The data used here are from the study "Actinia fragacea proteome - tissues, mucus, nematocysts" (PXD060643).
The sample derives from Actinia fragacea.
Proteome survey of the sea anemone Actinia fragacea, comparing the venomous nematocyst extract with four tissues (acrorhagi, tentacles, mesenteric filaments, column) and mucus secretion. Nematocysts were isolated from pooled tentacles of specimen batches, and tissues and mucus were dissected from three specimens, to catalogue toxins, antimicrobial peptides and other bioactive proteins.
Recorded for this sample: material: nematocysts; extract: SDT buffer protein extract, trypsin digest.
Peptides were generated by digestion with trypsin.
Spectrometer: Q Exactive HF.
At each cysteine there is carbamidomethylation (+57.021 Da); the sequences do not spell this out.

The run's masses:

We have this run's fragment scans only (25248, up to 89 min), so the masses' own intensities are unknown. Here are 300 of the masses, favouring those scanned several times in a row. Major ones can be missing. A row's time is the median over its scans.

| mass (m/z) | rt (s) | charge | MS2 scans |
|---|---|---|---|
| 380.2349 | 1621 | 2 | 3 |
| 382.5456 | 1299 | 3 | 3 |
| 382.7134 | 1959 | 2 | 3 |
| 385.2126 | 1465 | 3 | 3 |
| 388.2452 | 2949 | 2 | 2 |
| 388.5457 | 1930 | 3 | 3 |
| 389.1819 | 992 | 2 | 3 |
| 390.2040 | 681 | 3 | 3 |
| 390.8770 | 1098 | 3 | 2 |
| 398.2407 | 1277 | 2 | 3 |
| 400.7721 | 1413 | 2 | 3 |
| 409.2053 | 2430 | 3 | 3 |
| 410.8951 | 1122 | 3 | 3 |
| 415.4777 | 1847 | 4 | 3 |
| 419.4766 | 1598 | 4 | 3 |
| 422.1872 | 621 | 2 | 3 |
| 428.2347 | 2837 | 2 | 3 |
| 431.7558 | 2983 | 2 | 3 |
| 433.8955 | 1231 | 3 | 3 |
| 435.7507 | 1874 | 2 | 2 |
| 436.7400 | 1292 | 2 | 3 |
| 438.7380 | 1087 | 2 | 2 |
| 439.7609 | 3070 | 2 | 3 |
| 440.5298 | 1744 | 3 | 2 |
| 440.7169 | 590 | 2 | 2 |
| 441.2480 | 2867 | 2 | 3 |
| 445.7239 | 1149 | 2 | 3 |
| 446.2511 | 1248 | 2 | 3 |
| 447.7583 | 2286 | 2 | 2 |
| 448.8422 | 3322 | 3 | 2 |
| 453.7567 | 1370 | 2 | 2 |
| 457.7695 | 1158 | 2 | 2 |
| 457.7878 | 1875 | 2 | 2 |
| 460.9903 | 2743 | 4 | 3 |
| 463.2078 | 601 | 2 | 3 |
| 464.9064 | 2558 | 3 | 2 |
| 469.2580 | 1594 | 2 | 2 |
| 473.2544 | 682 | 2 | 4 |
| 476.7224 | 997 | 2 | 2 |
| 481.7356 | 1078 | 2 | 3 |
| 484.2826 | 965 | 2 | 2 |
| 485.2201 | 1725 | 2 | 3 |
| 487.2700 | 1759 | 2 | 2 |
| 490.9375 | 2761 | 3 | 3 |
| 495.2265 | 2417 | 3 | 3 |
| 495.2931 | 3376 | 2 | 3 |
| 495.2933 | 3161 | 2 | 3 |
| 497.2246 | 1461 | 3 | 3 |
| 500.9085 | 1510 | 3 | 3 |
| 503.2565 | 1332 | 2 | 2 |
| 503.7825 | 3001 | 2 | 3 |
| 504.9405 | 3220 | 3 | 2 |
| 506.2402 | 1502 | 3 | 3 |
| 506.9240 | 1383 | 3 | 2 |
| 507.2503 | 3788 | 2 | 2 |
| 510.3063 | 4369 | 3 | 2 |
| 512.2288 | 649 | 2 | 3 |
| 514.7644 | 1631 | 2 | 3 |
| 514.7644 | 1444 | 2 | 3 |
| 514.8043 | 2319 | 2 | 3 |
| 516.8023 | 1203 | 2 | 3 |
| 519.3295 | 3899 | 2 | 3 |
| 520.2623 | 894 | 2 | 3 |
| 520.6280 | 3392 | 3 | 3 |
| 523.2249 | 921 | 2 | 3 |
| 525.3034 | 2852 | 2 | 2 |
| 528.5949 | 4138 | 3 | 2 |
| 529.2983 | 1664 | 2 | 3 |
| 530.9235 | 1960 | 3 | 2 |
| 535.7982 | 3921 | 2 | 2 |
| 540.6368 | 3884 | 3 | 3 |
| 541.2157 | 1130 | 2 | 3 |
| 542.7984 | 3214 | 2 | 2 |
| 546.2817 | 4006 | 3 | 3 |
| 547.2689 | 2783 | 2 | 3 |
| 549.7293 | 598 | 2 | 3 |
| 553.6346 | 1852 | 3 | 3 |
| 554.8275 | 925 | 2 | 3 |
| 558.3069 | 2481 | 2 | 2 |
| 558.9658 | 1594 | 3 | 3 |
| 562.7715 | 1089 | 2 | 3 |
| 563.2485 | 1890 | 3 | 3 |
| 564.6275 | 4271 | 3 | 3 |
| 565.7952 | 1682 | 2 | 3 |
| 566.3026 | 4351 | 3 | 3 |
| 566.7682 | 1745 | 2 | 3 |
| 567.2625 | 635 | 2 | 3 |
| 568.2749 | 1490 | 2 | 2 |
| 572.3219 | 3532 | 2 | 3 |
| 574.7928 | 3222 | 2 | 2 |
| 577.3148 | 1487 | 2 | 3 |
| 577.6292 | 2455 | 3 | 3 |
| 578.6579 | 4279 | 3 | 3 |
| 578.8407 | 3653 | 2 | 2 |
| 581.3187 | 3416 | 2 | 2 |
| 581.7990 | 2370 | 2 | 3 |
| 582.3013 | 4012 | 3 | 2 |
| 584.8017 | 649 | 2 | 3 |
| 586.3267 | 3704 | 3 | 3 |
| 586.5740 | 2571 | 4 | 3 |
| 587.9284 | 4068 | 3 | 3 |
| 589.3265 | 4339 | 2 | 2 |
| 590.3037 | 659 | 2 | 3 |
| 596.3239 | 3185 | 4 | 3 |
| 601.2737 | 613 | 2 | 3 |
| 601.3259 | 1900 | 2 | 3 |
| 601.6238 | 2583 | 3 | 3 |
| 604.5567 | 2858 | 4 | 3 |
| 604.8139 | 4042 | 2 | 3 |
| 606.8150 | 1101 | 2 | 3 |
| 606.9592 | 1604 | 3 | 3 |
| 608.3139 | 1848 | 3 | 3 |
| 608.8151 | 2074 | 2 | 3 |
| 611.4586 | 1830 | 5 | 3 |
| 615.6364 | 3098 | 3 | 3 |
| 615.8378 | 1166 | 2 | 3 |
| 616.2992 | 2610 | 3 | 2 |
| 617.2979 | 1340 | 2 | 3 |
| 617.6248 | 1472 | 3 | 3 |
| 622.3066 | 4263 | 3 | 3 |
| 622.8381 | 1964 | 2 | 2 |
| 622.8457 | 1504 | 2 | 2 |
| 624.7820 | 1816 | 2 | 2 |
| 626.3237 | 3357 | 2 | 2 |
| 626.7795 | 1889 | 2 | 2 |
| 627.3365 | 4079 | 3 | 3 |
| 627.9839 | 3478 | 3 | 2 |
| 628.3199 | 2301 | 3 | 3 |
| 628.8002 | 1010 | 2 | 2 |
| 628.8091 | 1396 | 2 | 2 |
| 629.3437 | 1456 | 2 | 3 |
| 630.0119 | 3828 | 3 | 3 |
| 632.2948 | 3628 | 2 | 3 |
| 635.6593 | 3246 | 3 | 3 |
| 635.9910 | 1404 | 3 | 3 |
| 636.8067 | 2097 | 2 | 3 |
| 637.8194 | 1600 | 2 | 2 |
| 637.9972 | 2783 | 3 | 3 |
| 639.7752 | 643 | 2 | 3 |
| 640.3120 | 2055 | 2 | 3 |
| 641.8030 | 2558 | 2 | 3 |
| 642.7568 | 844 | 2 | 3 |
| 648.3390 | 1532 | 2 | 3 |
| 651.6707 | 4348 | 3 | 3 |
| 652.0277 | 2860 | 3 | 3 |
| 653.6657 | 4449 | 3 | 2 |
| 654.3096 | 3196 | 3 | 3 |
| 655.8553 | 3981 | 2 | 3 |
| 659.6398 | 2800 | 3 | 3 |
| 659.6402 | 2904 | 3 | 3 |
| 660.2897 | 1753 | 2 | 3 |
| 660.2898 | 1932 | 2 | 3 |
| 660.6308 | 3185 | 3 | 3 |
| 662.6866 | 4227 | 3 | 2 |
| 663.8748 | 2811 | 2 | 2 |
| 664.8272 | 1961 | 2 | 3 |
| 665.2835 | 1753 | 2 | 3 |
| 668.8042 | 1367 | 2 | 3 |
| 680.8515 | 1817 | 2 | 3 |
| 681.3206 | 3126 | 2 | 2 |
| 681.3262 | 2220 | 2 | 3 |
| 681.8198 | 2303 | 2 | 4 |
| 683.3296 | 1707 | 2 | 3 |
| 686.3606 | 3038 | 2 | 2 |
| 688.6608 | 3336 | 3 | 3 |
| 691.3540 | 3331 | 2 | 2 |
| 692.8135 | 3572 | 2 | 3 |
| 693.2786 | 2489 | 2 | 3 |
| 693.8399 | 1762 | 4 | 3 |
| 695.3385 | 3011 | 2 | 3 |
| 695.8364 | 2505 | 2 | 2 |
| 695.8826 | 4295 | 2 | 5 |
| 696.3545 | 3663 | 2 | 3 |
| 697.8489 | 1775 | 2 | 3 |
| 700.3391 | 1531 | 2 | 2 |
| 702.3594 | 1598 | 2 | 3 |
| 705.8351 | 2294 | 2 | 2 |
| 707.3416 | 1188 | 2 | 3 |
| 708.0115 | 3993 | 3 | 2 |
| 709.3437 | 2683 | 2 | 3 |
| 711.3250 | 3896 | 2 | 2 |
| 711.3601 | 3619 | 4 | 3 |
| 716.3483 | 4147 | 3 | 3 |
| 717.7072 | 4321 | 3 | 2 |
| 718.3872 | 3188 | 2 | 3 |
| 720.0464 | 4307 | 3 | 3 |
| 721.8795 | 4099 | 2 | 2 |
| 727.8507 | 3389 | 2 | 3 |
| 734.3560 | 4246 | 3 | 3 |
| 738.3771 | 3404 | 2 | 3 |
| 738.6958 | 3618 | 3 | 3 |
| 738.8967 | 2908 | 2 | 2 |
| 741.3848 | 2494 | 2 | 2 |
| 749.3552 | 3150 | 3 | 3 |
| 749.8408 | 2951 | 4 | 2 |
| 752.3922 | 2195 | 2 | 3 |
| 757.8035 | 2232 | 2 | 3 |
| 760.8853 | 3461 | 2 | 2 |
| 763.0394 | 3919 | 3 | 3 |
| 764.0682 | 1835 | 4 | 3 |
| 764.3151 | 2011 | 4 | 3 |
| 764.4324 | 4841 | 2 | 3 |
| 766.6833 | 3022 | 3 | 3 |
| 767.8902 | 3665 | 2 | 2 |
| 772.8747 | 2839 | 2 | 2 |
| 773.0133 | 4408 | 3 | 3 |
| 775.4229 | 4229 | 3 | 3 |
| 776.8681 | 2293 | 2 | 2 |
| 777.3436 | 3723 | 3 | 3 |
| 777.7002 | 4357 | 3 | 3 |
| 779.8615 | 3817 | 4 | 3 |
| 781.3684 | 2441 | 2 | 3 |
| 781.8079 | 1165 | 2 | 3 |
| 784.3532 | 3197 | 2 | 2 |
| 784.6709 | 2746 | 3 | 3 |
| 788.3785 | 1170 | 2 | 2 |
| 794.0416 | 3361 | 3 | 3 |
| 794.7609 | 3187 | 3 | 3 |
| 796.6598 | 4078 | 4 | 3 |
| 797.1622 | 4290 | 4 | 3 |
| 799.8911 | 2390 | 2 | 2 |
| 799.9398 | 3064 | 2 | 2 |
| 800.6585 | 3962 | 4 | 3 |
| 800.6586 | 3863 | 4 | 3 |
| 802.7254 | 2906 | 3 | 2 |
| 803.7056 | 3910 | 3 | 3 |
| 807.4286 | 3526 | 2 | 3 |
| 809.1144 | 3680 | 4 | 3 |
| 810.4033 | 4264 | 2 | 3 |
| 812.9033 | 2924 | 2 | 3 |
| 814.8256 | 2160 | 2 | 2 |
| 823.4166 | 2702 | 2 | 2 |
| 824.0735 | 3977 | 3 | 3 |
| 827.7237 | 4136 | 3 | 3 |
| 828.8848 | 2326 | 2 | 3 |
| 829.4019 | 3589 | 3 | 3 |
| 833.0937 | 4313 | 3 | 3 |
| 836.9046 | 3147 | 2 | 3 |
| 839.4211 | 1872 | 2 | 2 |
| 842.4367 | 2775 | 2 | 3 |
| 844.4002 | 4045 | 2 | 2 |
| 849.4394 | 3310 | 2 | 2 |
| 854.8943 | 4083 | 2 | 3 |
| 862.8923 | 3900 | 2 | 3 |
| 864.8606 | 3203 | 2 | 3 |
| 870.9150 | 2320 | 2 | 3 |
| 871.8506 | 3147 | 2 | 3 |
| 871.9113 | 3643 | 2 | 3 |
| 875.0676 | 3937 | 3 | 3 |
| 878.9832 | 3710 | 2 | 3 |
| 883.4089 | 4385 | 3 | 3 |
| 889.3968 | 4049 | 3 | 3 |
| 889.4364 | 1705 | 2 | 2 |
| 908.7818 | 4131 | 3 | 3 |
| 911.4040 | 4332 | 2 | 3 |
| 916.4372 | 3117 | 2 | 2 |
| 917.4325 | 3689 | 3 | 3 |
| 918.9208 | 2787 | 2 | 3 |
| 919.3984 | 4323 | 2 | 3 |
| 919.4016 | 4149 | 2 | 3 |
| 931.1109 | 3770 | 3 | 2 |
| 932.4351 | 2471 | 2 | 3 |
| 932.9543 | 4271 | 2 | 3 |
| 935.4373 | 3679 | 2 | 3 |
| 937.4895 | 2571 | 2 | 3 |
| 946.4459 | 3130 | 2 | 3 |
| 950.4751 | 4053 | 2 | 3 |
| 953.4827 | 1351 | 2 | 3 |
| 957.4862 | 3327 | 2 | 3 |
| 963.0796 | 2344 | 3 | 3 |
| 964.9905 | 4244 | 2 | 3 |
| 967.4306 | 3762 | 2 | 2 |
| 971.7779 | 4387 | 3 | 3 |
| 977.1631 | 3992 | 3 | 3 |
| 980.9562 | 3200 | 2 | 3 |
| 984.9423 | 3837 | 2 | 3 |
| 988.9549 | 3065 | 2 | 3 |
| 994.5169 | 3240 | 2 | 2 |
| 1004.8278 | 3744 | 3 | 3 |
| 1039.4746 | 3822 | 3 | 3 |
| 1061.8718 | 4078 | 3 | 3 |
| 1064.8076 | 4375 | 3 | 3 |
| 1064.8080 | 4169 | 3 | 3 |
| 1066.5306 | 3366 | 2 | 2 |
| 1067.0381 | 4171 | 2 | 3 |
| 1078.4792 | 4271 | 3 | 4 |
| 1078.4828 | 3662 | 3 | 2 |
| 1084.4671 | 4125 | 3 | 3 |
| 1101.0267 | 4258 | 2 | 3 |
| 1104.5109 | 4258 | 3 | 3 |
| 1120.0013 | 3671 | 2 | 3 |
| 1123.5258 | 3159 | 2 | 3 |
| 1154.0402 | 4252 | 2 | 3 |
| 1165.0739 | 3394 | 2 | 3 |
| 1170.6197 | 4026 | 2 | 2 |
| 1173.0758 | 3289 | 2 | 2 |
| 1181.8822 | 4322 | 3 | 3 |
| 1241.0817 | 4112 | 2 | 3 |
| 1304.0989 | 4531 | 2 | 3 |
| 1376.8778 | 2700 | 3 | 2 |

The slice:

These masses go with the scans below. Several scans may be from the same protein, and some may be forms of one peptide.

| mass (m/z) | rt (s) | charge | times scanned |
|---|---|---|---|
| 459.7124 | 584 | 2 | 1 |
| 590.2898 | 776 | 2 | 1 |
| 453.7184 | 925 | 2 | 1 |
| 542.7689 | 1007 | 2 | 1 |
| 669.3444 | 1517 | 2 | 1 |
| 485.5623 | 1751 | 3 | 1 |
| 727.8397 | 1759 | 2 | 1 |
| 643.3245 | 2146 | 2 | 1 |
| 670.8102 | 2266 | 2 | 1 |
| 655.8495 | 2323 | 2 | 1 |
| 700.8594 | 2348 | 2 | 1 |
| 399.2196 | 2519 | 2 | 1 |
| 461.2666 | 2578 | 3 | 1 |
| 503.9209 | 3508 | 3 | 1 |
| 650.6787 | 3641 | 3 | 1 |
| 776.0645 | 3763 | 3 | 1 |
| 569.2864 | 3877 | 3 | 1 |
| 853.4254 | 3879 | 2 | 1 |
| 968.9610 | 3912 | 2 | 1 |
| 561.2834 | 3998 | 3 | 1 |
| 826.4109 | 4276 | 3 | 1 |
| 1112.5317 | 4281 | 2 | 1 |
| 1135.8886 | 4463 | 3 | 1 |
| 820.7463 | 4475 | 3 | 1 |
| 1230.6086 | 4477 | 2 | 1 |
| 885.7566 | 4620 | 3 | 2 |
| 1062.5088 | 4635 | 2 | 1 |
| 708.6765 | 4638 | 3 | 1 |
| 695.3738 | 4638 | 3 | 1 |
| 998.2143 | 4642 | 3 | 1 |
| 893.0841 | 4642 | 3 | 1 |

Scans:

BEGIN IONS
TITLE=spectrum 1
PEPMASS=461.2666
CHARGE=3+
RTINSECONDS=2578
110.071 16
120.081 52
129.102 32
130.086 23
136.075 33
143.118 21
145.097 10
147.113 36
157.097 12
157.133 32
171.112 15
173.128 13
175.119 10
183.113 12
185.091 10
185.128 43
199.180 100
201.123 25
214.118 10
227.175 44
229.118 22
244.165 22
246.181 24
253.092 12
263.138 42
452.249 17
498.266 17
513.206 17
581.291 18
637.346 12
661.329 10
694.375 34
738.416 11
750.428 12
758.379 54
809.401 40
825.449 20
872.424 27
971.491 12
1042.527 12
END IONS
Labelled peaks: no assignments
ID: unknown

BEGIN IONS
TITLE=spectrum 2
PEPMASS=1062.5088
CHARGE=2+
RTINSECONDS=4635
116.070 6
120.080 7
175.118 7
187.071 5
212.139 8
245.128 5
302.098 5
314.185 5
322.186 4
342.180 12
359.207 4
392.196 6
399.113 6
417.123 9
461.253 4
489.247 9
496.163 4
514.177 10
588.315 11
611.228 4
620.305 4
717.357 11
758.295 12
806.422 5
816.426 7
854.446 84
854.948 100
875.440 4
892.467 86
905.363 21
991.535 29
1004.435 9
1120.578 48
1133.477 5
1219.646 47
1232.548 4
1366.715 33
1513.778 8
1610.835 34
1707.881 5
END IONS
Labelled peaks: F immonium at 120.080 | y(1) at 175.118 | b(2) at 187.071 | PF internal at 245.128 | b(3) at 302.098 | y(2) at 322.186 | PPF internal at 342.180 | PFF internal at 392.196 | b(4)-H2O at 399.113 | b(4) at 417.123 | PPFF internal at 489.247 | b(5)-H2O at 496.163 | b(5) at 514.177 | PPFFV internal at 588.315 | b(6) at 611.228 | PFFVE internal at 620.305 | PPFFVE internal at 717.357 | b(7) at 758.295 | y(14)++ at 854.446 | y(14)++ isotope at 854.948 | y(7)-NH3 at 875.440 | y(7) at 892.467 | b(8) at 905.363 | y(8) at 991.535 | b(9) at 1004.435 | y(9) at 1120.578 | b(10) at 1133.477 | y(10) at 1219.646 | b(11) at 1232.548 | y(11) at 1366.715 | y(12) at 1513.778 | y(13) at 1610.835 | y(14) at 1707.881
ID: ADDDPPFFVEVPLCSIFR
Probability: 99%
Source protein: phosphatidylinositol-3,5-bisphosphate 3-phosphatase (LOC116307419, A0A6P8J1X9, Actinia tenebrosa)

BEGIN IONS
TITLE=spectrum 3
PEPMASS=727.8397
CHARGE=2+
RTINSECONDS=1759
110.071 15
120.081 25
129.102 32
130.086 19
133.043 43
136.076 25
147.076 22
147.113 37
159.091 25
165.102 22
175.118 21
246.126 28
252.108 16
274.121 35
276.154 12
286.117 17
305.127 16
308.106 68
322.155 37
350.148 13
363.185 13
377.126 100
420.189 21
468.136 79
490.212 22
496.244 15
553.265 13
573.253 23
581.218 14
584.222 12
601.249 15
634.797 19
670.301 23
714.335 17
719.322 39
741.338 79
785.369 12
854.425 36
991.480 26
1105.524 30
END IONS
Labelled peaks: H immonium at 110.071 | y(1)-H2O at 129.102 | y(1)-NH3 at 130.086 | Y immonium at 136.076 | y(1) at 147.113 | W immonium at 159.091 | NH internal at 252.108 | y(2) at 276.154 | a(2) at 322.155 | b(2) at 350.148 | y(3) at 363.185 | y(9)++ at 496.244 | y(10)++ at 553.265 | a(4) at 573.253 | b(4)-NH3 at 584.222 | b(4) at 601.249 | y(11)++ at 634.797 | y(6) at 670.301 | b(5) at 714.335 | precursor-NH3++ at 719.322 | y(7) at 741.338 | b(6) at 785.369 | y(8) at 854.425 | y(9) at 991.480 | y(10) at 1105.524
ID: WYNHIASYGSEK
Probability: 99%
Source protein: Elongation factor 1-beta (LOC116294457, A0A6P8HZ19, Actinia tenebrosa)

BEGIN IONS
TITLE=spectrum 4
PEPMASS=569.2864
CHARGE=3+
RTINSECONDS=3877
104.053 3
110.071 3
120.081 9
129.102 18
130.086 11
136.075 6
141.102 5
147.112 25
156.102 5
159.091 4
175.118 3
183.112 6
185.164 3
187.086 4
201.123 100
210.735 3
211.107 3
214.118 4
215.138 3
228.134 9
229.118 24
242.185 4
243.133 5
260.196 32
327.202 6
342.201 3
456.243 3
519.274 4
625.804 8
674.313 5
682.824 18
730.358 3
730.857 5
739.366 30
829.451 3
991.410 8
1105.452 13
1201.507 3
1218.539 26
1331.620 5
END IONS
Labelled peaks: M immonium at 104.053 | y(1)-H2O at 129.102 | y(1)-NH3 at 130.086 | y(1) at 147.112 | a(2) at 201.123 | b(2)-H2O at 211.107 | LN internal at 228.134 | b(2) at 229.118 | y(2)-H2O at 242.185 | y(2) at 260.196 | b(3) at 342.201 | b(4) at 456.243 | y(5) at 519.274 | y(11)++ at 625.804 | y(12)-NH3++ at 674.313 | y(12)++ at 682.824 | y(13)-H2O++ at 730.358 | y(13)-NH3++ at 730.857 | y(13)++ at 739.366 | b(12) at 1331.620
ID: DILNSIDREMSGDLK
Probability: 99%
Source protein: Annexin (LOC116308481, A0A6P8JAL5, Actinia tenebrosa)

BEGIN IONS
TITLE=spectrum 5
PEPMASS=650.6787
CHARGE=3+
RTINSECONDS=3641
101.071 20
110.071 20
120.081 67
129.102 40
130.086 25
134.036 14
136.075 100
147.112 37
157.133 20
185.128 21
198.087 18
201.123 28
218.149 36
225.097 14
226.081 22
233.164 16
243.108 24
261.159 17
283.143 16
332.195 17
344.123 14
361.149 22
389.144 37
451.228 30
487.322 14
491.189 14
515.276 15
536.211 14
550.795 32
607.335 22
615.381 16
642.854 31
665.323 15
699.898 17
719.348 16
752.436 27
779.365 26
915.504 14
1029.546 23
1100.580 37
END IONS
Labelled peaks: a(1) at 101.071 | H immonium at 110.071 | F immonium at 120.081 | y(1)-H2O at 129.102 | y(1)-NH3 at 130.086 | Y immonium at 136.075 | y(1) at 147.112 | LA-CO internal at 157.133 | LA internal at 185.128 | y(2)-NH3 at 201.123 | y(2) at 218.149 | b(2)-H2O at 225.097 | b(2)-NH3 at 226.081 | FL-CO internal at 233.164 | b(2) at 243.108 | FL internal at 261.159 | FLA internal at 332.195 | b(3)-NH3 at 389.144 | y(5) at 487.322 | y(9)++ at 515.276 | b(4)-NH3 at 536.211 | y(10)++ at 550.795 | y(11)++ at 607.335 | y(6) at 615.381 | y(12)++ at 642.854 | b(6)-H2O at 719.348 | y(7) at 752.436 | y(8) at 915.504 | y(9) at 1029.546 | y(10) at 1100.580
ID: QNYFLAIANYHQGLVAK
Probability: 99%
Source protein: Programmed cell death 6-interacting protein-like (LOC116298363, A0A6P8IB78, Actinia tenebrosa)

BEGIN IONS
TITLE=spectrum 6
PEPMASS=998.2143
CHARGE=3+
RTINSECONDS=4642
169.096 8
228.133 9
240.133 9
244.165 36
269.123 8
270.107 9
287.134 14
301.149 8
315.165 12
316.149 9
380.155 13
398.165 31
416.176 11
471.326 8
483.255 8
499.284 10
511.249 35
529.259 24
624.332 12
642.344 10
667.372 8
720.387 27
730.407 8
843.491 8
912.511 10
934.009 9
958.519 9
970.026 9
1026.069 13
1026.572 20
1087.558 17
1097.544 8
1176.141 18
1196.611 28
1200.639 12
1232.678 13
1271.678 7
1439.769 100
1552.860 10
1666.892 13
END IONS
Labelled peaks: PA internal at 169.096 | IN internal at 228.133 | PAA internal at 240.133 | y(2) at 244.165 | GTQ-H2O internal at 269.123 | b(3)-H2O at 270.107 | GTQ internal at 287.134 | NSV internal at 301.149 | INS internal at 315.165 | DLS internal at 316.149 | b(4)-H2O at 398.165 | b(4) at 416.176 | y(4) at 471.326 | b(5)-H2O at 511.249 | b(5) at 529.259 | b(6)-H2O at 624.332 | b(6) at 642.344 | y(14)++ at 720.387 | y(7) at 730.407 | y(8) at 843.491 | y(18)++ at 934.009 | y(9) at 958.519 | y(20)++ at 1026.069 | y(20)++ isotope at 1026.572 | y(10) at 1087.558 | y(23)++ at 1176.141 | b(12)-NH3 at 1196.611 | y(11) at 1200.639 | y(24)++ at 1232.678 | y(12) at 1271.678 | y(14) at 1439.769 | y(15) at 1552.860 | y(16) at 1666.892
ID: EGTQLINSVLASLNLPAAIEDLSGDKVPK
Probability: 99%
Source protein: Programmed cell death 6-interacting protein-like (LOC116298363, A0A6P8IB78, Actinia tenebrosa)

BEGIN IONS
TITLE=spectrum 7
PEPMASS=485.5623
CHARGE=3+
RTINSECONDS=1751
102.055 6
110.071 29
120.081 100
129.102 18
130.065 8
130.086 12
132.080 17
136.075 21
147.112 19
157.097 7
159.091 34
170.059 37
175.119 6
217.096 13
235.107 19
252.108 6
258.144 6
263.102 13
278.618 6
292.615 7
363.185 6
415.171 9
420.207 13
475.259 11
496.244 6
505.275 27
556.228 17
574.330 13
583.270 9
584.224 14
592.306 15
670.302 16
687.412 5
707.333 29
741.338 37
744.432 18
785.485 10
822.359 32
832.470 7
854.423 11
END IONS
The same neutral mass as scan 3, at another charge and at about the same time. Shared peaks include scan 3's y(1), y(3), y(6), y(7), y(8) and y(9)++.
Labelled peaks: E immonium at 102.055 | H immonium at 110.071 | y(1)-H2O at 129.102 | y(1)-NH3 at 130.086 | Y immonium at 136.075 | y(1) at 147.112 | W immonium at 159.091 | y(2)-H2O at 258.144 | b(4)-NH3++ at 292.615 | y(3) at 363.185 | YNH internal at 415.171 | y(4) at 420.207 | y(9)++ at 496.244 | y(5) at 583.270 | b(4)-NH3 at 584.224 | y(6) at 670.302 | y(7) at 741.338 | y(8) at 854.423
ID: WYNHIASYGSEK
Probability: 99%
Source protein: Elongation factor 1-beta (LOC116294457, A0A6P8HZ19, Actinia tenebrosa)
Likely co-fragmented peptide: FDDSPGGFK/2 at m/z 485.22, with b(2) at 263.102 | y(5) at 505.275 | y(6) at 592.306 | y(7) at 707.333 | y(8) at 822.359

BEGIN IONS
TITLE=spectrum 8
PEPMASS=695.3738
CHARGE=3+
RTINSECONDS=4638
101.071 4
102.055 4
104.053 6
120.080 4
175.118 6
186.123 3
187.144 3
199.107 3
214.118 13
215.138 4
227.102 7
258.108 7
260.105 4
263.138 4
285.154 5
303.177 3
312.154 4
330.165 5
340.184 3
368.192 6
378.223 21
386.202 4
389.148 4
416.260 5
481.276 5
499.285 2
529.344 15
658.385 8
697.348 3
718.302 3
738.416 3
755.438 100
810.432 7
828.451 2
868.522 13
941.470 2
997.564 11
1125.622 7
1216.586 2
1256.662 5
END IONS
Labelled peaks: Q immonium at 101.071 | E immonium at 102.055 | M immonium at 104.053 | y(1) at 175.118 | a(3) at 186.123 | TI-CO internal at 187.144 | PE-CO internal at 199.107 | b(3) at 214.118 | TI internal at 215.138 | PE internal at 227.102 | QE internal at 258.108 | MQ internal at 260.105 | b(4) at 285.154 | y(2) at 303.177 | TID-H2O internal at 312.154 | TID internal at 330.165 | ELP internal at 340.184 | b(5)-H2O at 368.192 | y(6)++ at 378.223 | b(5) at 386.202 | MQE internal at 389.148 | y(3) at 416.260 | b(6)-H2O at 481.276 | b(6) at 499.285 | y(4) at 529.344 | y(5) at 658.385 | b(8)-H2O at 697.348 | y(6)-NH3 at 738.416 | y(6) at 755.438 | b(9)-H2O at 810.432 | b(9) at 828.451 | y(7) at 868.522 | b(10)-H2O at 941.470 | y(8) at 997.564 | y(9) at 1125.622 | b(12) at 1216.586 | y(10) at 1256.662
ID: GGVATIDTLMQELPELLQR
Probability: 99%
Source protein: Programmed cell death 6-interacting protein-like (LOC116298363, A0A6P8IB78, Actinia tenebrosa)

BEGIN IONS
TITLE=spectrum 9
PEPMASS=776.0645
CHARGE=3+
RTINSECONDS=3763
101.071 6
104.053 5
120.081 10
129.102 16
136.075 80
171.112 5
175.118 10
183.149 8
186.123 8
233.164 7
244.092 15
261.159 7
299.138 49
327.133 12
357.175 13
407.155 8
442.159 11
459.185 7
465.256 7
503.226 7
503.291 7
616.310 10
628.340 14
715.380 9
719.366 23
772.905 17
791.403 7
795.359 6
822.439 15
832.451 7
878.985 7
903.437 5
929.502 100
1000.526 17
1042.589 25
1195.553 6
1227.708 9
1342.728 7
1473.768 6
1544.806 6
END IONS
Labelled peaks: Q immonium at 101.071 | M immonium at 104.053 | Y immonium at 136.075 | VA internal at 171.112 | y(1) at 175.118 | GK internal at 186.123 | DQ internal at 244.092 | a(2) at 299.138 | b(2) at 327.133 | DQL internal at 357.175 | YDQ internal at 407.155 | b(3) at 442.159 | y(8)++ at 465.256 | y(4) at 503.291 | y(6) at 719.366 | y(14)++ at 772.905 | y(15)++ at 822.439 | y(7) at 832.451 | y(16)++ at 878.985 | b(16)-H2O++ at 903.437 | y(8) at 929.502 | y(18)++ at 1000.526 | y(9) at 1042.589 | y(11) at 1227.708 | y(12) at 1342.728 | y(13) at 1473.768 | y(14) at 1544.806
ID: YYDQLVAMDGKLPISESQIR
Probability: 99%
Source protein: Programmed cell death 6-interacting protein-like (LOC116298363, A0A6P8IB78, Actinia tenebrosa)

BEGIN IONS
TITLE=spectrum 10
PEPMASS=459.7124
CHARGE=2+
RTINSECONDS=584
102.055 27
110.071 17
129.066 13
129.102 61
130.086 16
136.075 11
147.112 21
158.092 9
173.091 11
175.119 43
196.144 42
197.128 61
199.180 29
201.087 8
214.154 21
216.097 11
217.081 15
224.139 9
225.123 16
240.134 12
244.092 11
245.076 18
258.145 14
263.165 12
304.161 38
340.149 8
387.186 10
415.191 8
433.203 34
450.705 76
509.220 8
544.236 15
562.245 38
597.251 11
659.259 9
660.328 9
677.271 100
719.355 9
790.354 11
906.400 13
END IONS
Labelled peaks: E immonium at 102.055 | y(1)-NH3 at 158.092 | y(1) at 175.119 | a(2) at 214.154 | DE-CO internal at 217.081 | b(2)-H2O at 224.139 | b(2)-NH3 at 225.123 | DE internal at 245.076 | y(2) at 304.161 | b(3)-NH3 at 340.149 | y(3)-H2O at 415.191 | y(3) at 433.203 | precursor-H2O++ at 450.705 | y(4)-H2O at 544.236 | y(4) at 562.245 | b(5)-H2O at 597.251 | y(5)-H2O at 659.259 | y(5) at 677.271 | y(6) at 790.354
ID: QLDEEER
Probability: 99%
Source protein: Programmed cell death 6-interacting protein-like (LOC116298363, A0A6P8IB78, Actinia tenebrosa)

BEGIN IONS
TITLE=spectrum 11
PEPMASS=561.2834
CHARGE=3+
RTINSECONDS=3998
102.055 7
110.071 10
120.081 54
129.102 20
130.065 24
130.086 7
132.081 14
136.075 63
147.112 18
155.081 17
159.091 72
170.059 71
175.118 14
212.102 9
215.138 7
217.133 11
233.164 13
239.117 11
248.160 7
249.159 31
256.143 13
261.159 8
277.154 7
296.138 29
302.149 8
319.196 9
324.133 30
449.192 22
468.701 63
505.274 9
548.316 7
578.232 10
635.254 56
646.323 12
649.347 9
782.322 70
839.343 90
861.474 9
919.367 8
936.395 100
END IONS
Labelled peaks: E immonium at 102.055 | H immonium at 110.071 | F immonium at 120.081 | y(1)-H2O at 129.102 | y(1)-NH3 at 130.086 | Y immonium at 136.075 | y(1) at 147.112 | W immonium at 159.091 | y(2) at 248.160 | a(2) at 249.159 | b(2) at 277.154 | y(3) at 319.196 | y(4) at 505.274 | y(10)++ at 646.323
ID: LYNPFEHYIWATK
Probability: 99%
Source protein: Oxysterol-binding protein-related protein 8-like (LOC116299192, A0A6P8IDQ2, Actinia tenebrosa)

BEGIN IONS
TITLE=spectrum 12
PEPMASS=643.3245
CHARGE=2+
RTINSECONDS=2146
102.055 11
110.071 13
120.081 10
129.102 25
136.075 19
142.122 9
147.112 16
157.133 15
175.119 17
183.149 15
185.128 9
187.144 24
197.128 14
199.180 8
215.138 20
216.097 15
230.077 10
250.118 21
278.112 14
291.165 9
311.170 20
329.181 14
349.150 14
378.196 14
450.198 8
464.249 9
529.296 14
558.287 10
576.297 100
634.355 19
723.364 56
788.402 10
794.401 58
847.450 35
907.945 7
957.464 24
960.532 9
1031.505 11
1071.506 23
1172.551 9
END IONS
Labelled peaks: F immonium at 120.081 | y(1)-H2O at 129.102 | Y immonium at 136.075 | y(1) at 147.112 | a(2) at 187.144 | b(2)-H2O at 197.128 | b(2) at 215.138 | TN internal at 216.097 | NY-CO internal at 250.118 | NY internal at 278.112 | y(3) at 291.165 | b(3)-H2O at 311.170 | b(3) at 329.181 | NYA internal at 349.150 | y(4) at 378.196 | TNYA internal at 450.198 | y(6)-H2O at 558.287 | y(6) at 576.297 | y(7) at 723.364 | y(8) at 794.401 | y(9) at 957.464 | y(10) at 1071.506 | y(11) at 1172.551
ID: LTNYAFPTSSGK
Probability: 99%
Source protein: phosphatidylinositol-3,5-bisphosphate 3-phosphatase (LOC116307419, A0A6P8J1X9, Actinia tenebrosa)

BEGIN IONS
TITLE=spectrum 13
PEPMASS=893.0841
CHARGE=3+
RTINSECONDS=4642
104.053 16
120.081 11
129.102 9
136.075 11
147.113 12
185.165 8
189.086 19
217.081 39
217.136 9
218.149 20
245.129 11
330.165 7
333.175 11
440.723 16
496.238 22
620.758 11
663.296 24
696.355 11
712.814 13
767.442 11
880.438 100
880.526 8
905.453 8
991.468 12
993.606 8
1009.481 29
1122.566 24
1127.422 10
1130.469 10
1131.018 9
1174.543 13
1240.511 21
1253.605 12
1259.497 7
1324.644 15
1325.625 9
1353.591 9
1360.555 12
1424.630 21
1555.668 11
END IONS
Labelled peaks: M immonium at 104.053 | y(1)-H2O at 129.102 | Y immonium at 136.075 | y(1) at 147.113 | a(2) at 189.086 | b(2) at 217.081 | ML-CO internal at 217.136 | y(2) at 218.149 | ML internal at 245.129 | b(3) at 330.165 | y(3) at 333.175 | y(8)++ at 440.723 | y(4) at 496.238 | P[Oxidation]SALYD internal at 663.296 | y(8) at 880.438 | y(9)-H2O at 991.468 | y(9) at 1009.481 | y(10) at 1122.566 | b(10) at 1127.422 | y(20)++ at 1131.018 | y(21)++ at 1174.543 | b(11) at 1240.511 | y(11) at 1253.605 | y(12) at 1324.644 | b(12) at 1353.591 | b(13) at 1424.630 | b(14) at 1555.668
ID: SELSGNLEDCLLAMLEP[Oxidation]SALYDAK and a sodium ion in place of a proton (+21.982 Da), position not fixed by the fragments
Probability: 40%
Source protein: Annexin (LOC116308481, A0A6P8JAL5, Actinia tenebrosa), if the peptide is right

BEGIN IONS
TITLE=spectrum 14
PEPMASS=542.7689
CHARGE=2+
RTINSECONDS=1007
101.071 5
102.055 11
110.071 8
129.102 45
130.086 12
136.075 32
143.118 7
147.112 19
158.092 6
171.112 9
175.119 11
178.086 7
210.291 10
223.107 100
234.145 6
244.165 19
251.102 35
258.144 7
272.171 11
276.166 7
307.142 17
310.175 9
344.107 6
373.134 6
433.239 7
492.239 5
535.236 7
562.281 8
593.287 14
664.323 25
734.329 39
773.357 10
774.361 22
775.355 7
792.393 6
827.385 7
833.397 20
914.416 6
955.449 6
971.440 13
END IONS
Labelled peaks: E immonium at 102.055 | Y immonium at 136.075 | a(2) at 143.118 | y(1)-NH3 at 158.092 | b(2) at 171.112 | y(1) at 175.119 | b(3) at 258.144 | y(2) at 276.166 | b(5) at 492.239 | b(6) at 593.287 | y(6) at 664.323 | y(7) at 827.385 | y(8) at 914.416 | y(9) at 971.440
ID: LGSYATSETR
Probability: 99%
Source protein: Cysteine-rich with EGF-like domain protein 2 isoform X1 (LOC116304900, A0A6P8IU30, Actinia tenebrosa)

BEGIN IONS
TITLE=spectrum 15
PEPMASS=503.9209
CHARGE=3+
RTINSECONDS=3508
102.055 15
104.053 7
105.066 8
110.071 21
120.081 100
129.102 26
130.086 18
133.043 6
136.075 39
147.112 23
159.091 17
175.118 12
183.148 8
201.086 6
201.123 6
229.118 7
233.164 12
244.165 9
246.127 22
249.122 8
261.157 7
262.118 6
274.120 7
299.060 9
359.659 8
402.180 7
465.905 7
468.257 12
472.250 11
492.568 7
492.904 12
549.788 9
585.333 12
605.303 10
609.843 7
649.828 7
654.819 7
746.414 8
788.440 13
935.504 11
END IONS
Labelled peaks: E immonium at 102.055 | F immonium at 120.081 | y(1)-H2O at 129.102 | y(1)-NH3 at 130.086 | Y immonium at 136.075 | y(1) at 147.112 | W immonium at 159.091 | AE internal at 201.086 | y(11)+++ at 465.905 | y(7)++ at 468.257 | y(8)++ at 549.788 | y(9)-H2O++ at 605.303 | y(10)++ at 649.828 | y(6) at 788.440 | y(7) at 935.504
ID: NPAEYFADRLWK
Probability: 90%
Source protein: Annexin (LOC116308481, A0A6P8JAL5, Actinia tenebrosa)

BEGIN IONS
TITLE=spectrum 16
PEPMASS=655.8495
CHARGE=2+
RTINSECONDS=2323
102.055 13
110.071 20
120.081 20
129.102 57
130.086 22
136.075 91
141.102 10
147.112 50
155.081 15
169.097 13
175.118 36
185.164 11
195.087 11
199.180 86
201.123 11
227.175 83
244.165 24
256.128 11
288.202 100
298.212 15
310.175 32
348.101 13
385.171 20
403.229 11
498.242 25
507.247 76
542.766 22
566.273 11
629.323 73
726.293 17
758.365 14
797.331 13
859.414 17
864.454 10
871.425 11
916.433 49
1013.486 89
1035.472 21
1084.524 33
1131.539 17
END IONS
Labelled peaks: E immonium at 102.055 | AP-CO internal at 141.102 | PG internal at 155.081 | AP internal at 169.097 | y(1) at 175.118 | a(2) at 199.180 | b(2) at 227.175 | PGT internal at 256.128 | y(2) at 288.202 | b(3) at 298.212 | PGTE internal at 385.171 | y(3) at 403.229 | y(9)-H2O++ at 498.242 | y(9)++ at 507.247 | y(10)++ at 542.766 | y(5) at 629.323 | y(6) at 758.365 | y(7) at 859.414 | y(8) at 916.433 | y(9) at 1013.486 | y(10) at 1084.524
ID: LIAPGTEPEDIR
Probability: 99%
Source protein: L-fucose kinase-like (LOC116306898, A0A6P8J0C0, Actinia tenebrosa)

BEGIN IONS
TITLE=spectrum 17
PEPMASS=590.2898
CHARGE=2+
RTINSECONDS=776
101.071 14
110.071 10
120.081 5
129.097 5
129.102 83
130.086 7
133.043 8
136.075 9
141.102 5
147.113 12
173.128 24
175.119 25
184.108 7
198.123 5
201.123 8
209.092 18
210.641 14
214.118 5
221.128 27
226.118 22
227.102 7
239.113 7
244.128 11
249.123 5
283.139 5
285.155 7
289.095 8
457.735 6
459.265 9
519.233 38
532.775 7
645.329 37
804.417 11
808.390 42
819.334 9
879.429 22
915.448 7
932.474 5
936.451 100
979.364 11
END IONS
Labelled peaks: Y immonium at 136.075 | y(1) at 175.119 | NV internal at 214.118 | b(2)-H2O at 226.118 | b(2)-NH3 at 227.102 | b(2) at 244.128 | b(3)-H2O at 283.139 | NVA internal at 285.155 | y(4) at 459.265 | y(10)++ at 532.775 | y(6) at 645.329 | y(7) at 808.390 | y(8) at 879.429 | y(9) at 936.451
ID: DKGAYGENVAR
Probability: 99%
Source protein: Programmed cell death 6-interacting protein-like (LOC116298363, A0A6P8IB78, Actinia tenebrosa)

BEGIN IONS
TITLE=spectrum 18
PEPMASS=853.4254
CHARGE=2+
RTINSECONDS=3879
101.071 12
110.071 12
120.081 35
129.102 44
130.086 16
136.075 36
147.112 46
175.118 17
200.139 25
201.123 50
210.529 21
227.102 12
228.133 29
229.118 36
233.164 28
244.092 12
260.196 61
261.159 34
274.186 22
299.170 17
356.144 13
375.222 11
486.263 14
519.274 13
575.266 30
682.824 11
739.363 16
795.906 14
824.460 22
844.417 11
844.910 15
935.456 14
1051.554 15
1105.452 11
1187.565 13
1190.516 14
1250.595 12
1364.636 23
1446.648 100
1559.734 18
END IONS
Same neutral mass as scan 4, in a different charge state and at about the same time. The peaks in common include scan 4's b(2), y(1), y(2), y(5), y(12)++ and y(13)++.
Labelled peaks: y(1)-H2O at 129.102 | y(1)-NH3 at 130.086 | y(1) at 147.112 | LN-CO internal at 200.139 | a(2) at 201.123 | LN internal at 228.133 | b(2) at 229.118 | y(2) at 260.196 | y(3) at 375.222 | y(5) at 519.274 | y(12)++ at 682.824 | y(13)++ at 739.363 | y(14)++ at 795.906 | precursor-H2O++ at 844.417 | precursor-NH3++ at 844.910 | y(8) at 935.456 | b(10) at 1187.565 | y(11) at 1250.595 | y(12) at 1364.636 | b(13) at 1446.648 | b(14) at 1559.734
ID: DILNSIDREMSGDLK
Probability: 99%
Source protein: Annexin (LOC116308481, A0A6P8JAL5, Actinia tenebrosa)

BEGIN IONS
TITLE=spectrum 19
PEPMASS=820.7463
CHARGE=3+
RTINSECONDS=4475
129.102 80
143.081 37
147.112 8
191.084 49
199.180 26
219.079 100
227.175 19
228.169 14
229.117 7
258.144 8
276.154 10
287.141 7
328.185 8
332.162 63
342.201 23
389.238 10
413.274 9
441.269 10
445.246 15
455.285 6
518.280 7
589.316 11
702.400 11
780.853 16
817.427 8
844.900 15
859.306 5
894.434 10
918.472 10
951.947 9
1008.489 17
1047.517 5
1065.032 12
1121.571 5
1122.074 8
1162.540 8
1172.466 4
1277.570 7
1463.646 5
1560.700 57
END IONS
Labelled peaks: y(1)-H2O at 129.102 | y(1) at 147.112 | a(2) at 191.084 | II-CO internal at 199.180 | b(2) at 219.079 | II internal at 227.175 | VK internal at 228.169 | LD internal at 229.117 | y(2)-H2O at 258.144 | y(2) at 276.154 | LDV internal at 328.185 | b(3) at 332.162 | ILD internal at 342.201 | y(3) at 389.238 | ILDV internal at 441.269 | b(4) at 445.246 | IILD internal at 455.285 | y(4) at 518.280 | y(5) at 589.316 | y(6) at 702.400 | y(13)++ at 780.853 | y(7) at 817.427 | y(14)++ at 844.900 | y(15)++ at 894.434 | y(8) at 918.472 | y(16)++ at 951.947 | y(17)++ at 1008.489 | y(9) at 1047.517 | y(18)++ at 1065.032 | y(19)++ at 1121.571 | y(19)++ isotope at 1122.074 | y(10) at 1162.540 | y(11) at 1277.570 | y(12) at 1463.646 | y(13) at 1560.700
ID: SMIILDVKPWDDETDLAEIEK
Probability: 99%
Source protein: Elongation factor 1-beta (LOC116294457, A0A6P8HZ19, Actinia tenebrosa)

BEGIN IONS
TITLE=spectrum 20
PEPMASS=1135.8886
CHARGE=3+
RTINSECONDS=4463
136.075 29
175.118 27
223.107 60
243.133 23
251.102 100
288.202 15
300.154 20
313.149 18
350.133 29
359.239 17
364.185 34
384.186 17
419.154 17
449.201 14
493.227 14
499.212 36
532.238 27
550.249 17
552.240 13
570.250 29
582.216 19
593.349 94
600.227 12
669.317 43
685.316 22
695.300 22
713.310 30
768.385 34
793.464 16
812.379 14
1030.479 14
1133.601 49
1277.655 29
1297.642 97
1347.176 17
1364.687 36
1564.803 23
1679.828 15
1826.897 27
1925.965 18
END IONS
Labelled peaks: Y immonium at 136.075 | y(1) at 175.118 | a(2) at 223.107 | IE internal at 243.133 | b(2) at 251.102 | y(2) at 288.202 | IEG internal at 300.154 | PSQ internal at 313.149 | EGY internal at 350.133 | y(3) at 359.239 | b(3) at 364.185 | PSQA internal at 384.186 | EGYV internal at 449.201 | b(4) at 493.227 | PSQAD internal at 499.212 | b(5)-H2O at 532.238 | b(5) at 550.249 | PSQADA internal at 570.250 | y(5) at 593.349 | a(6) at 685.316 | b(6)-H2O at 695.300 | b(6) at 713.310 | y(7) at 793.464 | b(7) at 812.379 | y(10) at 1133.601 | y(12) at 1277.655 | y(25)++ at 1297.642 | y(26)++ at 1347.176 | y(13) at 1364.687 | y(15) at 1564.803 | y(16) at 1679.828 | y(17) at 1826.897 | y(18) at 1925.965
ID: SYIEGYVPSQADAVVFDSLSGSPNESLPHALR
Probability: 99%
Source protein: Elongation factor 1-beta (LOC116294457, A0A6P8HZ19, Actinia tenebrosa)

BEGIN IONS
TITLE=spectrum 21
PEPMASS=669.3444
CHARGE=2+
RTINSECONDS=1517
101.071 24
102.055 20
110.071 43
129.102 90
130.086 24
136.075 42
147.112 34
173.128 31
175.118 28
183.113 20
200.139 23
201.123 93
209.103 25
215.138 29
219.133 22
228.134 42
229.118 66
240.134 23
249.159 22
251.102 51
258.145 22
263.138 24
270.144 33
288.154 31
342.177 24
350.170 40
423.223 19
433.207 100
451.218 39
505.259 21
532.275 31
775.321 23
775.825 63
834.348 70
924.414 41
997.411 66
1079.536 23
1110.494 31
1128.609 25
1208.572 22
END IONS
Labelled peaks: Q immonium at 101.071 | E immonium at 102.055 | y(1)-H2O at 129.102 | y(1)-NH3 at 130.086 | y(1) at 147.112 | b(2)-H2O at 240.134 | b(2) at 258.145 | y(5) at 505.259 | y(10) at 1079.536 | y(11) at 1208.572
ID: KEAQDLFTAGEK with an M+1 precursor
Probability: 85%
Source protein: Annexin (LOC116308481, A0A6P8JAL5, Actinia tenebrosa)

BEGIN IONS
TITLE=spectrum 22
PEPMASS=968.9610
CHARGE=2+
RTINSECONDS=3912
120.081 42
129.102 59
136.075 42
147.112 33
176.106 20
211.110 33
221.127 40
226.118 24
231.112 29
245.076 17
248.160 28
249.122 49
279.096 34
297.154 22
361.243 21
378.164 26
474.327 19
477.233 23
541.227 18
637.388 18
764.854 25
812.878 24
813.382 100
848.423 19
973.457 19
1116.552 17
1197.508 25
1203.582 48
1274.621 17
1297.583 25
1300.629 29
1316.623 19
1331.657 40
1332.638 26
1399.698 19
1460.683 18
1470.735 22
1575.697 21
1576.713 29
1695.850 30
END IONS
Labelled peaks: F immonium at 120.081 | y(1)-H2O at 129.102 | Y immonium at 136.075 | y(1) at 147.112 | a(2) at 221.127 | b(2)-H2O at 231.112 | DE internal at 245.076 | y(2) at 248.160 | b(2) at 249.122 | YD internal at 279.096 | y(3) at 361.243 | y(4) at 474.327 | b(4) at 477.233 | y(5) at 637.388 | y(9) at 1116.552 | y(10) at 1203.582 | y(11) at 1274.621 | y(13) at 1460.683 | y(14) at 1575.697 | y(14) isotope at 1576.713
ID: FTIDEGASSNYDYLLTK
Probability: 99%
Source protein: Sequestosome-1-like (LOC116290632, A0A6P8HLP8, Actinia tenebrosa)

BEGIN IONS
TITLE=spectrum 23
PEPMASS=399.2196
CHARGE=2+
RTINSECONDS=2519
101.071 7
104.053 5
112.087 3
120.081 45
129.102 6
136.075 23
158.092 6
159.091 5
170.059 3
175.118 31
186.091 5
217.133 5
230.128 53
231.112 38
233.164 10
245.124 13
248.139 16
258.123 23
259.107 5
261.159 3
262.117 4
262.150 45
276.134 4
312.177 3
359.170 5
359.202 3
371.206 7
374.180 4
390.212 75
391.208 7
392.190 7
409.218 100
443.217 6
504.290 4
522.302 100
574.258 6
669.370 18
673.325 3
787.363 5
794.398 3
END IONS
Labelled peaks: a(2) at 101.071 | R-NH3 immonium at 112.087 | F immonium at 120.081 | y(1)-NH3 at 158.092 | y(1) at 175.118 | FL-CO internal at 233.164 | a(3) at 248.139 | b(3)-H2O at 258.123 | FL internal at 261.159 | b(3) at 276.134 | precursor-H2O++ at 390.212 | y(4)-H2O at 504.290 | y(4) at 522.302 | y(5) at 669.370
ID: GAFSFLR
Probability: 30%
Source protein: Uncharacterized protein LOC116305547 (LOC116305547, A0A6P8IZI3, Actinia tenebrosa), if the peptide is right

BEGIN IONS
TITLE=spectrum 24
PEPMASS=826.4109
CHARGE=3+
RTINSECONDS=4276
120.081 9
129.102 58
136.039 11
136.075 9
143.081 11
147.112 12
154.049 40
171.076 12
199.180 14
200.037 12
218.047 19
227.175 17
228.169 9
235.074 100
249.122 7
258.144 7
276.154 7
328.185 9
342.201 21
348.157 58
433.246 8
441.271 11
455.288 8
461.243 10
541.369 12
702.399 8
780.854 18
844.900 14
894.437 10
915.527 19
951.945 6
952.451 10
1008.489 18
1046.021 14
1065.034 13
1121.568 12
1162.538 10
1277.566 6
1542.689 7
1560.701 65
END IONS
Labelled peaks: y(1)-H2O at 129.102 | y(1) at 147.112 | b(2)-CH4SO at 171.076 | II-CO internal at 199.180 | II internal at 227.175 | VK internal at 228.169 | b(2) at 235.074 | y(2)-H2O at 258.144 | y(2) at 276.154 | LDV internal at 328.185 | ILD internal at 342.201 | b(3) at 348.157 | a(4) at 433.246 | ILDV internal at 441.271 | IILD internal at 455.288 | b(4) at 461.243 | y(6) at 702.399 | y(13)++ at 780.854 | y(14)++ at 844.900 | y(15)++ at 894.437 | y(16)++ at 951.945 | y(16)++ isotope at 952.451 | y(17)++ at 1008.489 | y(18)++ at 1065.034 | y(19)++ at 1121.568 | y(10) at 1162.538 | y(11) at 1277.566 | y(13)-H2O at 1542.689 | y(13) at 1560.701
ID: SM[Oxidation]IILDVKPWDDETDLAEIEK with an M+1 precursor
Probability: 99%
Source protein: Elongation factor 1-beta (LOC116294457, A0A6P8HZ19, Actinia tenebrosa)

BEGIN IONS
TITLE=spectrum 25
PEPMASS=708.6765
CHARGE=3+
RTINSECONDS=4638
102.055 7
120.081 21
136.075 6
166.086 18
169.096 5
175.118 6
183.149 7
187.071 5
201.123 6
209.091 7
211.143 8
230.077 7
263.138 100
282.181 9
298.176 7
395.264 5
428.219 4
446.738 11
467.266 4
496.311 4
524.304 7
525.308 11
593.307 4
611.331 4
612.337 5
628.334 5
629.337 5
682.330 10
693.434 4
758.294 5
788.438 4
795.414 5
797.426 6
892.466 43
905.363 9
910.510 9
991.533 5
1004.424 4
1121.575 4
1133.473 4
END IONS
Same neutral mass as scan 2, at another charge and at about the same time. Shared peaks include scan 2's b(2), b(7), b(8), b(9), b(10), y(1), y(7) and y(8).
Labelled peaks: E immonium at 102.055 | F immonium at 120.081 | y(1) at 175.118 | b(2) at 187.071 | y(7)++ at 446.738 | y(5) at 682.330 | b(7) at 758.294 | y(6) at 795.414 | y(7) at 892.466 | b(8) at 905.363 | y(8) at 991.533 | b(9) at 1004.424 | b(10) at 1133.473
ID: ADDDPPFFVEVPLCSIFR
Probability: 99%
Source protein: phosphatidylinositol-3,5-bisphosphate 3-phosphatase (LOC116307419, A0A6P8J1X9, Actinia tenebrosa)

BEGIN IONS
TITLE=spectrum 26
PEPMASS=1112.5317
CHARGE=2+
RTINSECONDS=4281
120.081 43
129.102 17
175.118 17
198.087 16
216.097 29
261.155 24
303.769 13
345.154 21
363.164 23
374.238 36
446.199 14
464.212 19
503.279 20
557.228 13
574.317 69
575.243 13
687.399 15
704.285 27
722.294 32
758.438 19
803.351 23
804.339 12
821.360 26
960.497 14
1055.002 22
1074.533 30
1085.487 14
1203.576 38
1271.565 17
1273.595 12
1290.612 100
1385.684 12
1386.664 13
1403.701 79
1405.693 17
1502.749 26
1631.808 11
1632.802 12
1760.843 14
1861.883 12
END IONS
Labelled peaks: no assignments
ID: none found

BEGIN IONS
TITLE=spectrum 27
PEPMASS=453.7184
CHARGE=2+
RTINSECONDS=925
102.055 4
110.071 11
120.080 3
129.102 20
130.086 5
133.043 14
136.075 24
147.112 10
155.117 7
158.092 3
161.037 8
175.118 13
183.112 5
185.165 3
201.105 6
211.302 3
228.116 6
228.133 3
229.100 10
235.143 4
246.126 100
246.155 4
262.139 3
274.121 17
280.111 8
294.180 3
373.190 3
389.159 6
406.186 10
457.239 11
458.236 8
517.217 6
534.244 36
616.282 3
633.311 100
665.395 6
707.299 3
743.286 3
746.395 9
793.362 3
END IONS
Labelled peaks: a(1) at 133.043 | y(1)-NH3 at 158.092 | y(1) at 175.118 | VQ internal at 228.133 | a(2) at 246.126 | y(2) at 246.155 | b(2) at 274.121 | b(3) at 373.190 | y(3)-NH3 at 389.159 | y(3) at 406.186 | y(4)-NH3 at 517.217 | y(4) at 534.244 | y(5)-NH3 at 616.282 | y(5) at 633.311 | y(6) at 746.395
ID: CIVQCAR
Probability: 99%
Source protein: Annexin (LOC116308481, A0A6P8JAL5, Actinia tenebrosa)

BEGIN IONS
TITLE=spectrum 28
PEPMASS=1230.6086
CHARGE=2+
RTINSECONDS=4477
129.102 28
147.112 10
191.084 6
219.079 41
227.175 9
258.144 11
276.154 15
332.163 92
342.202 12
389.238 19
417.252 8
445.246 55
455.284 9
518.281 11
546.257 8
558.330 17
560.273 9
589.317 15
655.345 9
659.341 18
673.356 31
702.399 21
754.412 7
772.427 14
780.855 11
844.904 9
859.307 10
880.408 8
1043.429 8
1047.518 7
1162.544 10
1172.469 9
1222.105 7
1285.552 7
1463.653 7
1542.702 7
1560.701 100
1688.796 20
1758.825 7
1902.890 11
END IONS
Same neutral mass as scan 19, in a different charge state and at about the same time. Recurring here: scan 19's y(5), y(6), y(9), y(10), y(12), y(13), y(13)++ and y(14)++.
Labelled peaks: y(1)-H2O at 129.102 | y(1) at 147.112 | a(2) at 191.084 | b(2) at 219.079 | II internal at 227.175 | y(2)-H2O at 258.144 | y(2) at 276.154 | b(3) at 332.163 | ILD internal at 342.202 | y(3) at 389.238 | a(4) at 417.252 | b(4) at 445.246 | IILD internal at 455.284 | y(4) at 518.281 | b(5) at 558.330 | y(5) at 589.317 | b(6)-H2O at 655.345 | b(6) at 673.356 | y(6) at 702.399 | b(7)-H2O at 754.412 | b(7) at 772.427 | y(13)++ at 780.855 | y(14)++ at 844.904 | y(9) at 1047.518 | y(10) at 1162.544 | precursor-NH3++ at 1222.105 | y(12) at 1463.653 | y(13)-H2O at 1542.702 | y(13) at 1560.701 | y(14) at 1688.796 | b(15) at 1758.825 | y(16) at 1902.890
ID: SMIILDVKPWDDETDLAEIEK
Probability: 99%
Source protein: Elongation factor 1-beta (LOC116294457, A0A6P8HZ19, Actinia tenebrosa)

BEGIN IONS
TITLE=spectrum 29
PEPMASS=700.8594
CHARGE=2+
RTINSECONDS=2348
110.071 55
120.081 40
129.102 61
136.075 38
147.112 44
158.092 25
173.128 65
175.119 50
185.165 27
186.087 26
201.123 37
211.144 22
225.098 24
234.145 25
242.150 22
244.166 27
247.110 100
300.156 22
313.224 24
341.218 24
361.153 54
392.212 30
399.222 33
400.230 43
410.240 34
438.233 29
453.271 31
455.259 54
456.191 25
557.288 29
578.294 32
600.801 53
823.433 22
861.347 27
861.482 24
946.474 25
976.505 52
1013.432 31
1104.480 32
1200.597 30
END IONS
Labelled peaks: H immonium at 110.071 | y(1)-H2O at 129.102 | y(1) at 147.112 | a(2) at 173.128 | b(2) at 201.123 | y(2) at 234.145 | y(4) at 392.212 | DGLL internal at 399.222 | y(10)++ at 557.288 | y(5) at 578.294 | y(11)++ at 600.801 | b(8) at 823.433 | y(8) at 861.482 | y(9) at 976.505 | y(11) at 1200.597
ID: SISHDGLLWGTSK
Probability: 99%
Source protein: Elongation factor 1-beta (LOC116294457, A0A6P8HZ19, Actinia tenebrosa)

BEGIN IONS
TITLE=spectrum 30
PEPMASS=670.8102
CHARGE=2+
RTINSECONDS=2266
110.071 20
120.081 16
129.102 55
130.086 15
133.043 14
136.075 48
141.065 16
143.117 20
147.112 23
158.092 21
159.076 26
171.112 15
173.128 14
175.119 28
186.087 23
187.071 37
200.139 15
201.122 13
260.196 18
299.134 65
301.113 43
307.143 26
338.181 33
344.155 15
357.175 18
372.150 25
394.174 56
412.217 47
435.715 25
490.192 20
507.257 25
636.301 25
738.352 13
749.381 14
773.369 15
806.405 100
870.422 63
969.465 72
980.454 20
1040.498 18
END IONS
Labelled peaks: y(1)-H2O at 129.102 | y(1)-NH3 at 130.086 | C(cam) immonium at 133.043 | Y immonium at 136.075 | GL-CO internal at 143.117 | y(1) at 147.112 | NA-CO internal at 158.092 | a(2) at 159.076 | GL internal at 171.112 | IS-CO internal at 173.128 | NA internal at 186.087 | b(2) at 187.071 | IS internal at 201.122 | b(3) at 301.113 | y(2) at 307.143 | a(4) at 344.155 | b(4) at 372.150 | y(3) at 394.174 | EISC internal at 490.192 | y(4) at 507.257 | y(5) at 636.301 | y(6) at 749.381 | y(7) at 806.405 | y(8) at 969.465 | y(9) at 1040.498
ID: GENAYGLEISCK
Probability: 99%
Source protein: phosphatidylinositol-3,5-bisphosphate 3-phosphatase (LOC116307419, A0A6P8J1X9, Actinia tenebrosa)

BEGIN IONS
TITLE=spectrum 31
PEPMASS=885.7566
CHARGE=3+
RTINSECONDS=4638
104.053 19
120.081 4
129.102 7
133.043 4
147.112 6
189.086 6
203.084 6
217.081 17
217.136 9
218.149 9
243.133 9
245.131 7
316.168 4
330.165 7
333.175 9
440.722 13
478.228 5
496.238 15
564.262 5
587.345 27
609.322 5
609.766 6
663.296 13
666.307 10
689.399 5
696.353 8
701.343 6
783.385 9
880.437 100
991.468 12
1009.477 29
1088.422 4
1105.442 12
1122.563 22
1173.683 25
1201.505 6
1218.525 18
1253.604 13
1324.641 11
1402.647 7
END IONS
Labelled peaks: M immonium at 104.053 | y(1)-H2O at 129.102 | C(cam) immonium at 133.043 | y(1) at 147.112 | a(2) at 189.086 | AM internal at 203.084 | b(2) at 217.081 | ML-CO internal at 217.136 | y(2) at 218.149 | EL internal at 243.133 | ML internal at 245.131 | LAM internal at 316.168 | b(3) at 330.165 | y(3) at 333.175 | y(8)++ at 440.722 | y(4)-H2O at 478.228 | y(4) at 496.238 | y(5) at 609.322 | P[Oxidation]SALYD internal at 663.296 | b(7) at 701.343 | y(8) at 880.437 | y(9)-H2O at 991.468 | y(9) at 1009.477 | b(10)-NH3 at 1088.422 | b(10) at 1105.442 | y(10) at 1122.563 | b(11)-NH3 at 1201.505 | b(11) at 1218.525 | y(11) at 1253.604 | y(12) at 1324.641 | b(13) at 1402.647
ID: SELSGNLEDCLLAMLEP[Oxidation]SALYDAK
Probability: 99%
Source protein: Annexin (LOC116308481, A0A6P8JAL5, Actinia tenebrosa)

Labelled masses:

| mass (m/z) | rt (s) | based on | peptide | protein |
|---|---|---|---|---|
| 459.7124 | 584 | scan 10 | QLDEEER | Programmed cell death 6-interacting protein-like (A0A6P8IB78) |
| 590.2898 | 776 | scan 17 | DKGAYGENVAR | Programmed cell death 6-interacting protein-like (A0A6P8IB78) |
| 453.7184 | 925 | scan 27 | CIVQCAR | Annexin (A0A6P8JAL5) |
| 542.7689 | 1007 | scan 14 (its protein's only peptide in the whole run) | LGSYATSETR | Cysteine-rich with EGF-like domain protein 2 isoform X1 (A0A6P8IU30) (rests on one peptide) |
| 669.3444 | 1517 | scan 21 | KEAQDLFTAGEK with an M+1 precursor | Annexin (A0A6P8JAL5) |
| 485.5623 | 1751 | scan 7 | WYNHIASYGSEK | Elongation factor 1-beta (A0A6P8HZ19) |
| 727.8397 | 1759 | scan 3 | WYNHIASYGSEK | Elongation factor 1-beta (A0A6P8HZ19) |
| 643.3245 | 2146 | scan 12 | LTNYAFPTSSGK | phosphatidylinositol-3,5-bisphosphate 3-phosphatase (A0A6P8J1X9) |
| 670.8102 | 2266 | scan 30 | GENAYGLEISCK | phosphatidylinositol-3,5-bisphosphate 3-phosphatase (A0A6P8J1X9) |
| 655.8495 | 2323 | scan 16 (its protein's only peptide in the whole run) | LIAPGTEPEDIR | L-fucose kinase-like (A0A6P8J0C0) (rests on one peptide) |
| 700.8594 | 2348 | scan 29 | SISHDGLLWGTSK | Elongation factor 1-beta (A0A6P8HZ19) |
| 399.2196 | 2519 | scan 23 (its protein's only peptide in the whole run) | GAFSFLR (only a guess) | Uncharacterized protein LOC116305547 (A0A6P8IZI3), if the peptide is right (rests on one peptide) |
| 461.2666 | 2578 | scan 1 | not assigned | - |
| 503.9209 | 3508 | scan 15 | NPAEYFADRLWK | Annexin (A0A6P8JAL5) |
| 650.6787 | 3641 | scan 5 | QNYFLAIANYHQGLVAK | Programmed cell death 6-interacting protein-like (A0A6P8IB78) |
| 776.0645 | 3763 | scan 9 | YYDQLVAMDGKLPISESQIR | Programmed cell death 6-interacting protein-like (A0A6P8IB78) |
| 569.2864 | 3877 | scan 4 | DILNSIDREMSGDLK | Annexin (A0A6P8JAL5) |
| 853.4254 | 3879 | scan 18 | DILNSIDREMSGDLK | Annexin (A0A6P8JAL5) |
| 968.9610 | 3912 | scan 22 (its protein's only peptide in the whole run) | FTIDEGASSNYDYLLTK | Sequestosome-1-like (A0A6P8HLP8) (rests on one peptide) |
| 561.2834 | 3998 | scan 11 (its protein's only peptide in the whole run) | LYNPFEHYIWATK | Oxysterol-binding protein-related protein 8-like (A0A6P8IDQ2) (rests on one peptide) |
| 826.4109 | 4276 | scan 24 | SM[Oxidation]IILDVKPWDDETDLAEIEK with an M+1 precursor | Elongation factor 1-beta (A0A6P8HZ19) |
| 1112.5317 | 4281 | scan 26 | not assigned | - |
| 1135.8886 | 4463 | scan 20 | SYIEGYVPSQADAVVFDSLSGSPNESLPHALR | Elongation factor 1-beta (A0A6P8HZ19) |
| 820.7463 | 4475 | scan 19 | SMIILDVKPWDDETDLAEIEK | Elongation factor 1-beta (A0A6P8HZ19) |
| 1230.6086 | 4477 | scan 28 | SMIILDVKPWDDETDLAEIEK | Elongation factor 1-beta (A0A6P8HZ19) |
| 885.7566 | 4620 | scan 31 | SELSGNLEDCLLAMLEP[Oxidation]SALYDAK | Annexin (A0A6P8JAL5) |
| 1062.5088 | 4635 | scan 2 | ADDDPPFFVEVPLCSIFR | phosphatidylinositol-3,5-bisphosphate 3-phosphatase (A0A6P8J1X9) |
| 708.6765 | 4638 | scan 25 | ADDDPPFFVEVPLCSIFR | phosphatidylinositol-3,5-bisphosphate 3-phosphatase (A0A6P8J1X9) |
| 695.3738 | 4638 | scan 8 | GGVATIDTLMQELPELLQR | Programmed cell death 6-interacting protein-like (A0A6P8IB78) |
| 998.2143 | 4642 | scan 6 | EGTQLINSVLASLNLPAAIEDLSGDKVPK | Programmed cell death 6-interacting protein-like (A0A6P8IB78) |
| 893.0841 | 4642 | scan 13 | SELSGNLEDCLLAMLEP[Oxidation]SALYDAK plus a sodium ion in place of a proton (+21.982 Da), site not determined (only a guess) | Annexin (A0A6P8JAL5), if the peptide is right |

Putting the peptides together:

- Scans 2, 12, 25 and 30: 3 peptides of phosphatidylinositol-3,5-bisphosphate 3-phosphatase (LOC116307419, A0A6P8J1X9, Actinia tenebrosa). These scans cover residues 75-92, 103-114 and 137-148 of its 609 residues.
- Scans 3, 7, 19, 20, 24, 28 and 29: 4 peptides of Elongation factor 1-beta (LOC116294457, A0A6P8HZ19, Actinia tenebrosa). These scans cover residues 23-66, 141-161 and 165-177 of its 226 residues.
- Scans 4, 15, 18, 21, 27 and 31: 5 peptides of Annexin (LOC116308481, A0A6P8JAL5, Actinia tenebrosa). These scans cover residues 283-306, 386-397, 432-446 and 451-469 of its 531 residues. Scan 13 may belong here too.
- Scans 5, 6, 8, 9, 10 and 17: 6 peptides of Programmed cell death 6-interacting protein-like (LOC116298363, A0A6P8IB78, Actinia tenebrosa). These scans cover residues 69-88, 249-276, 387-415, 428-446 and 457-463 of its 831 residues.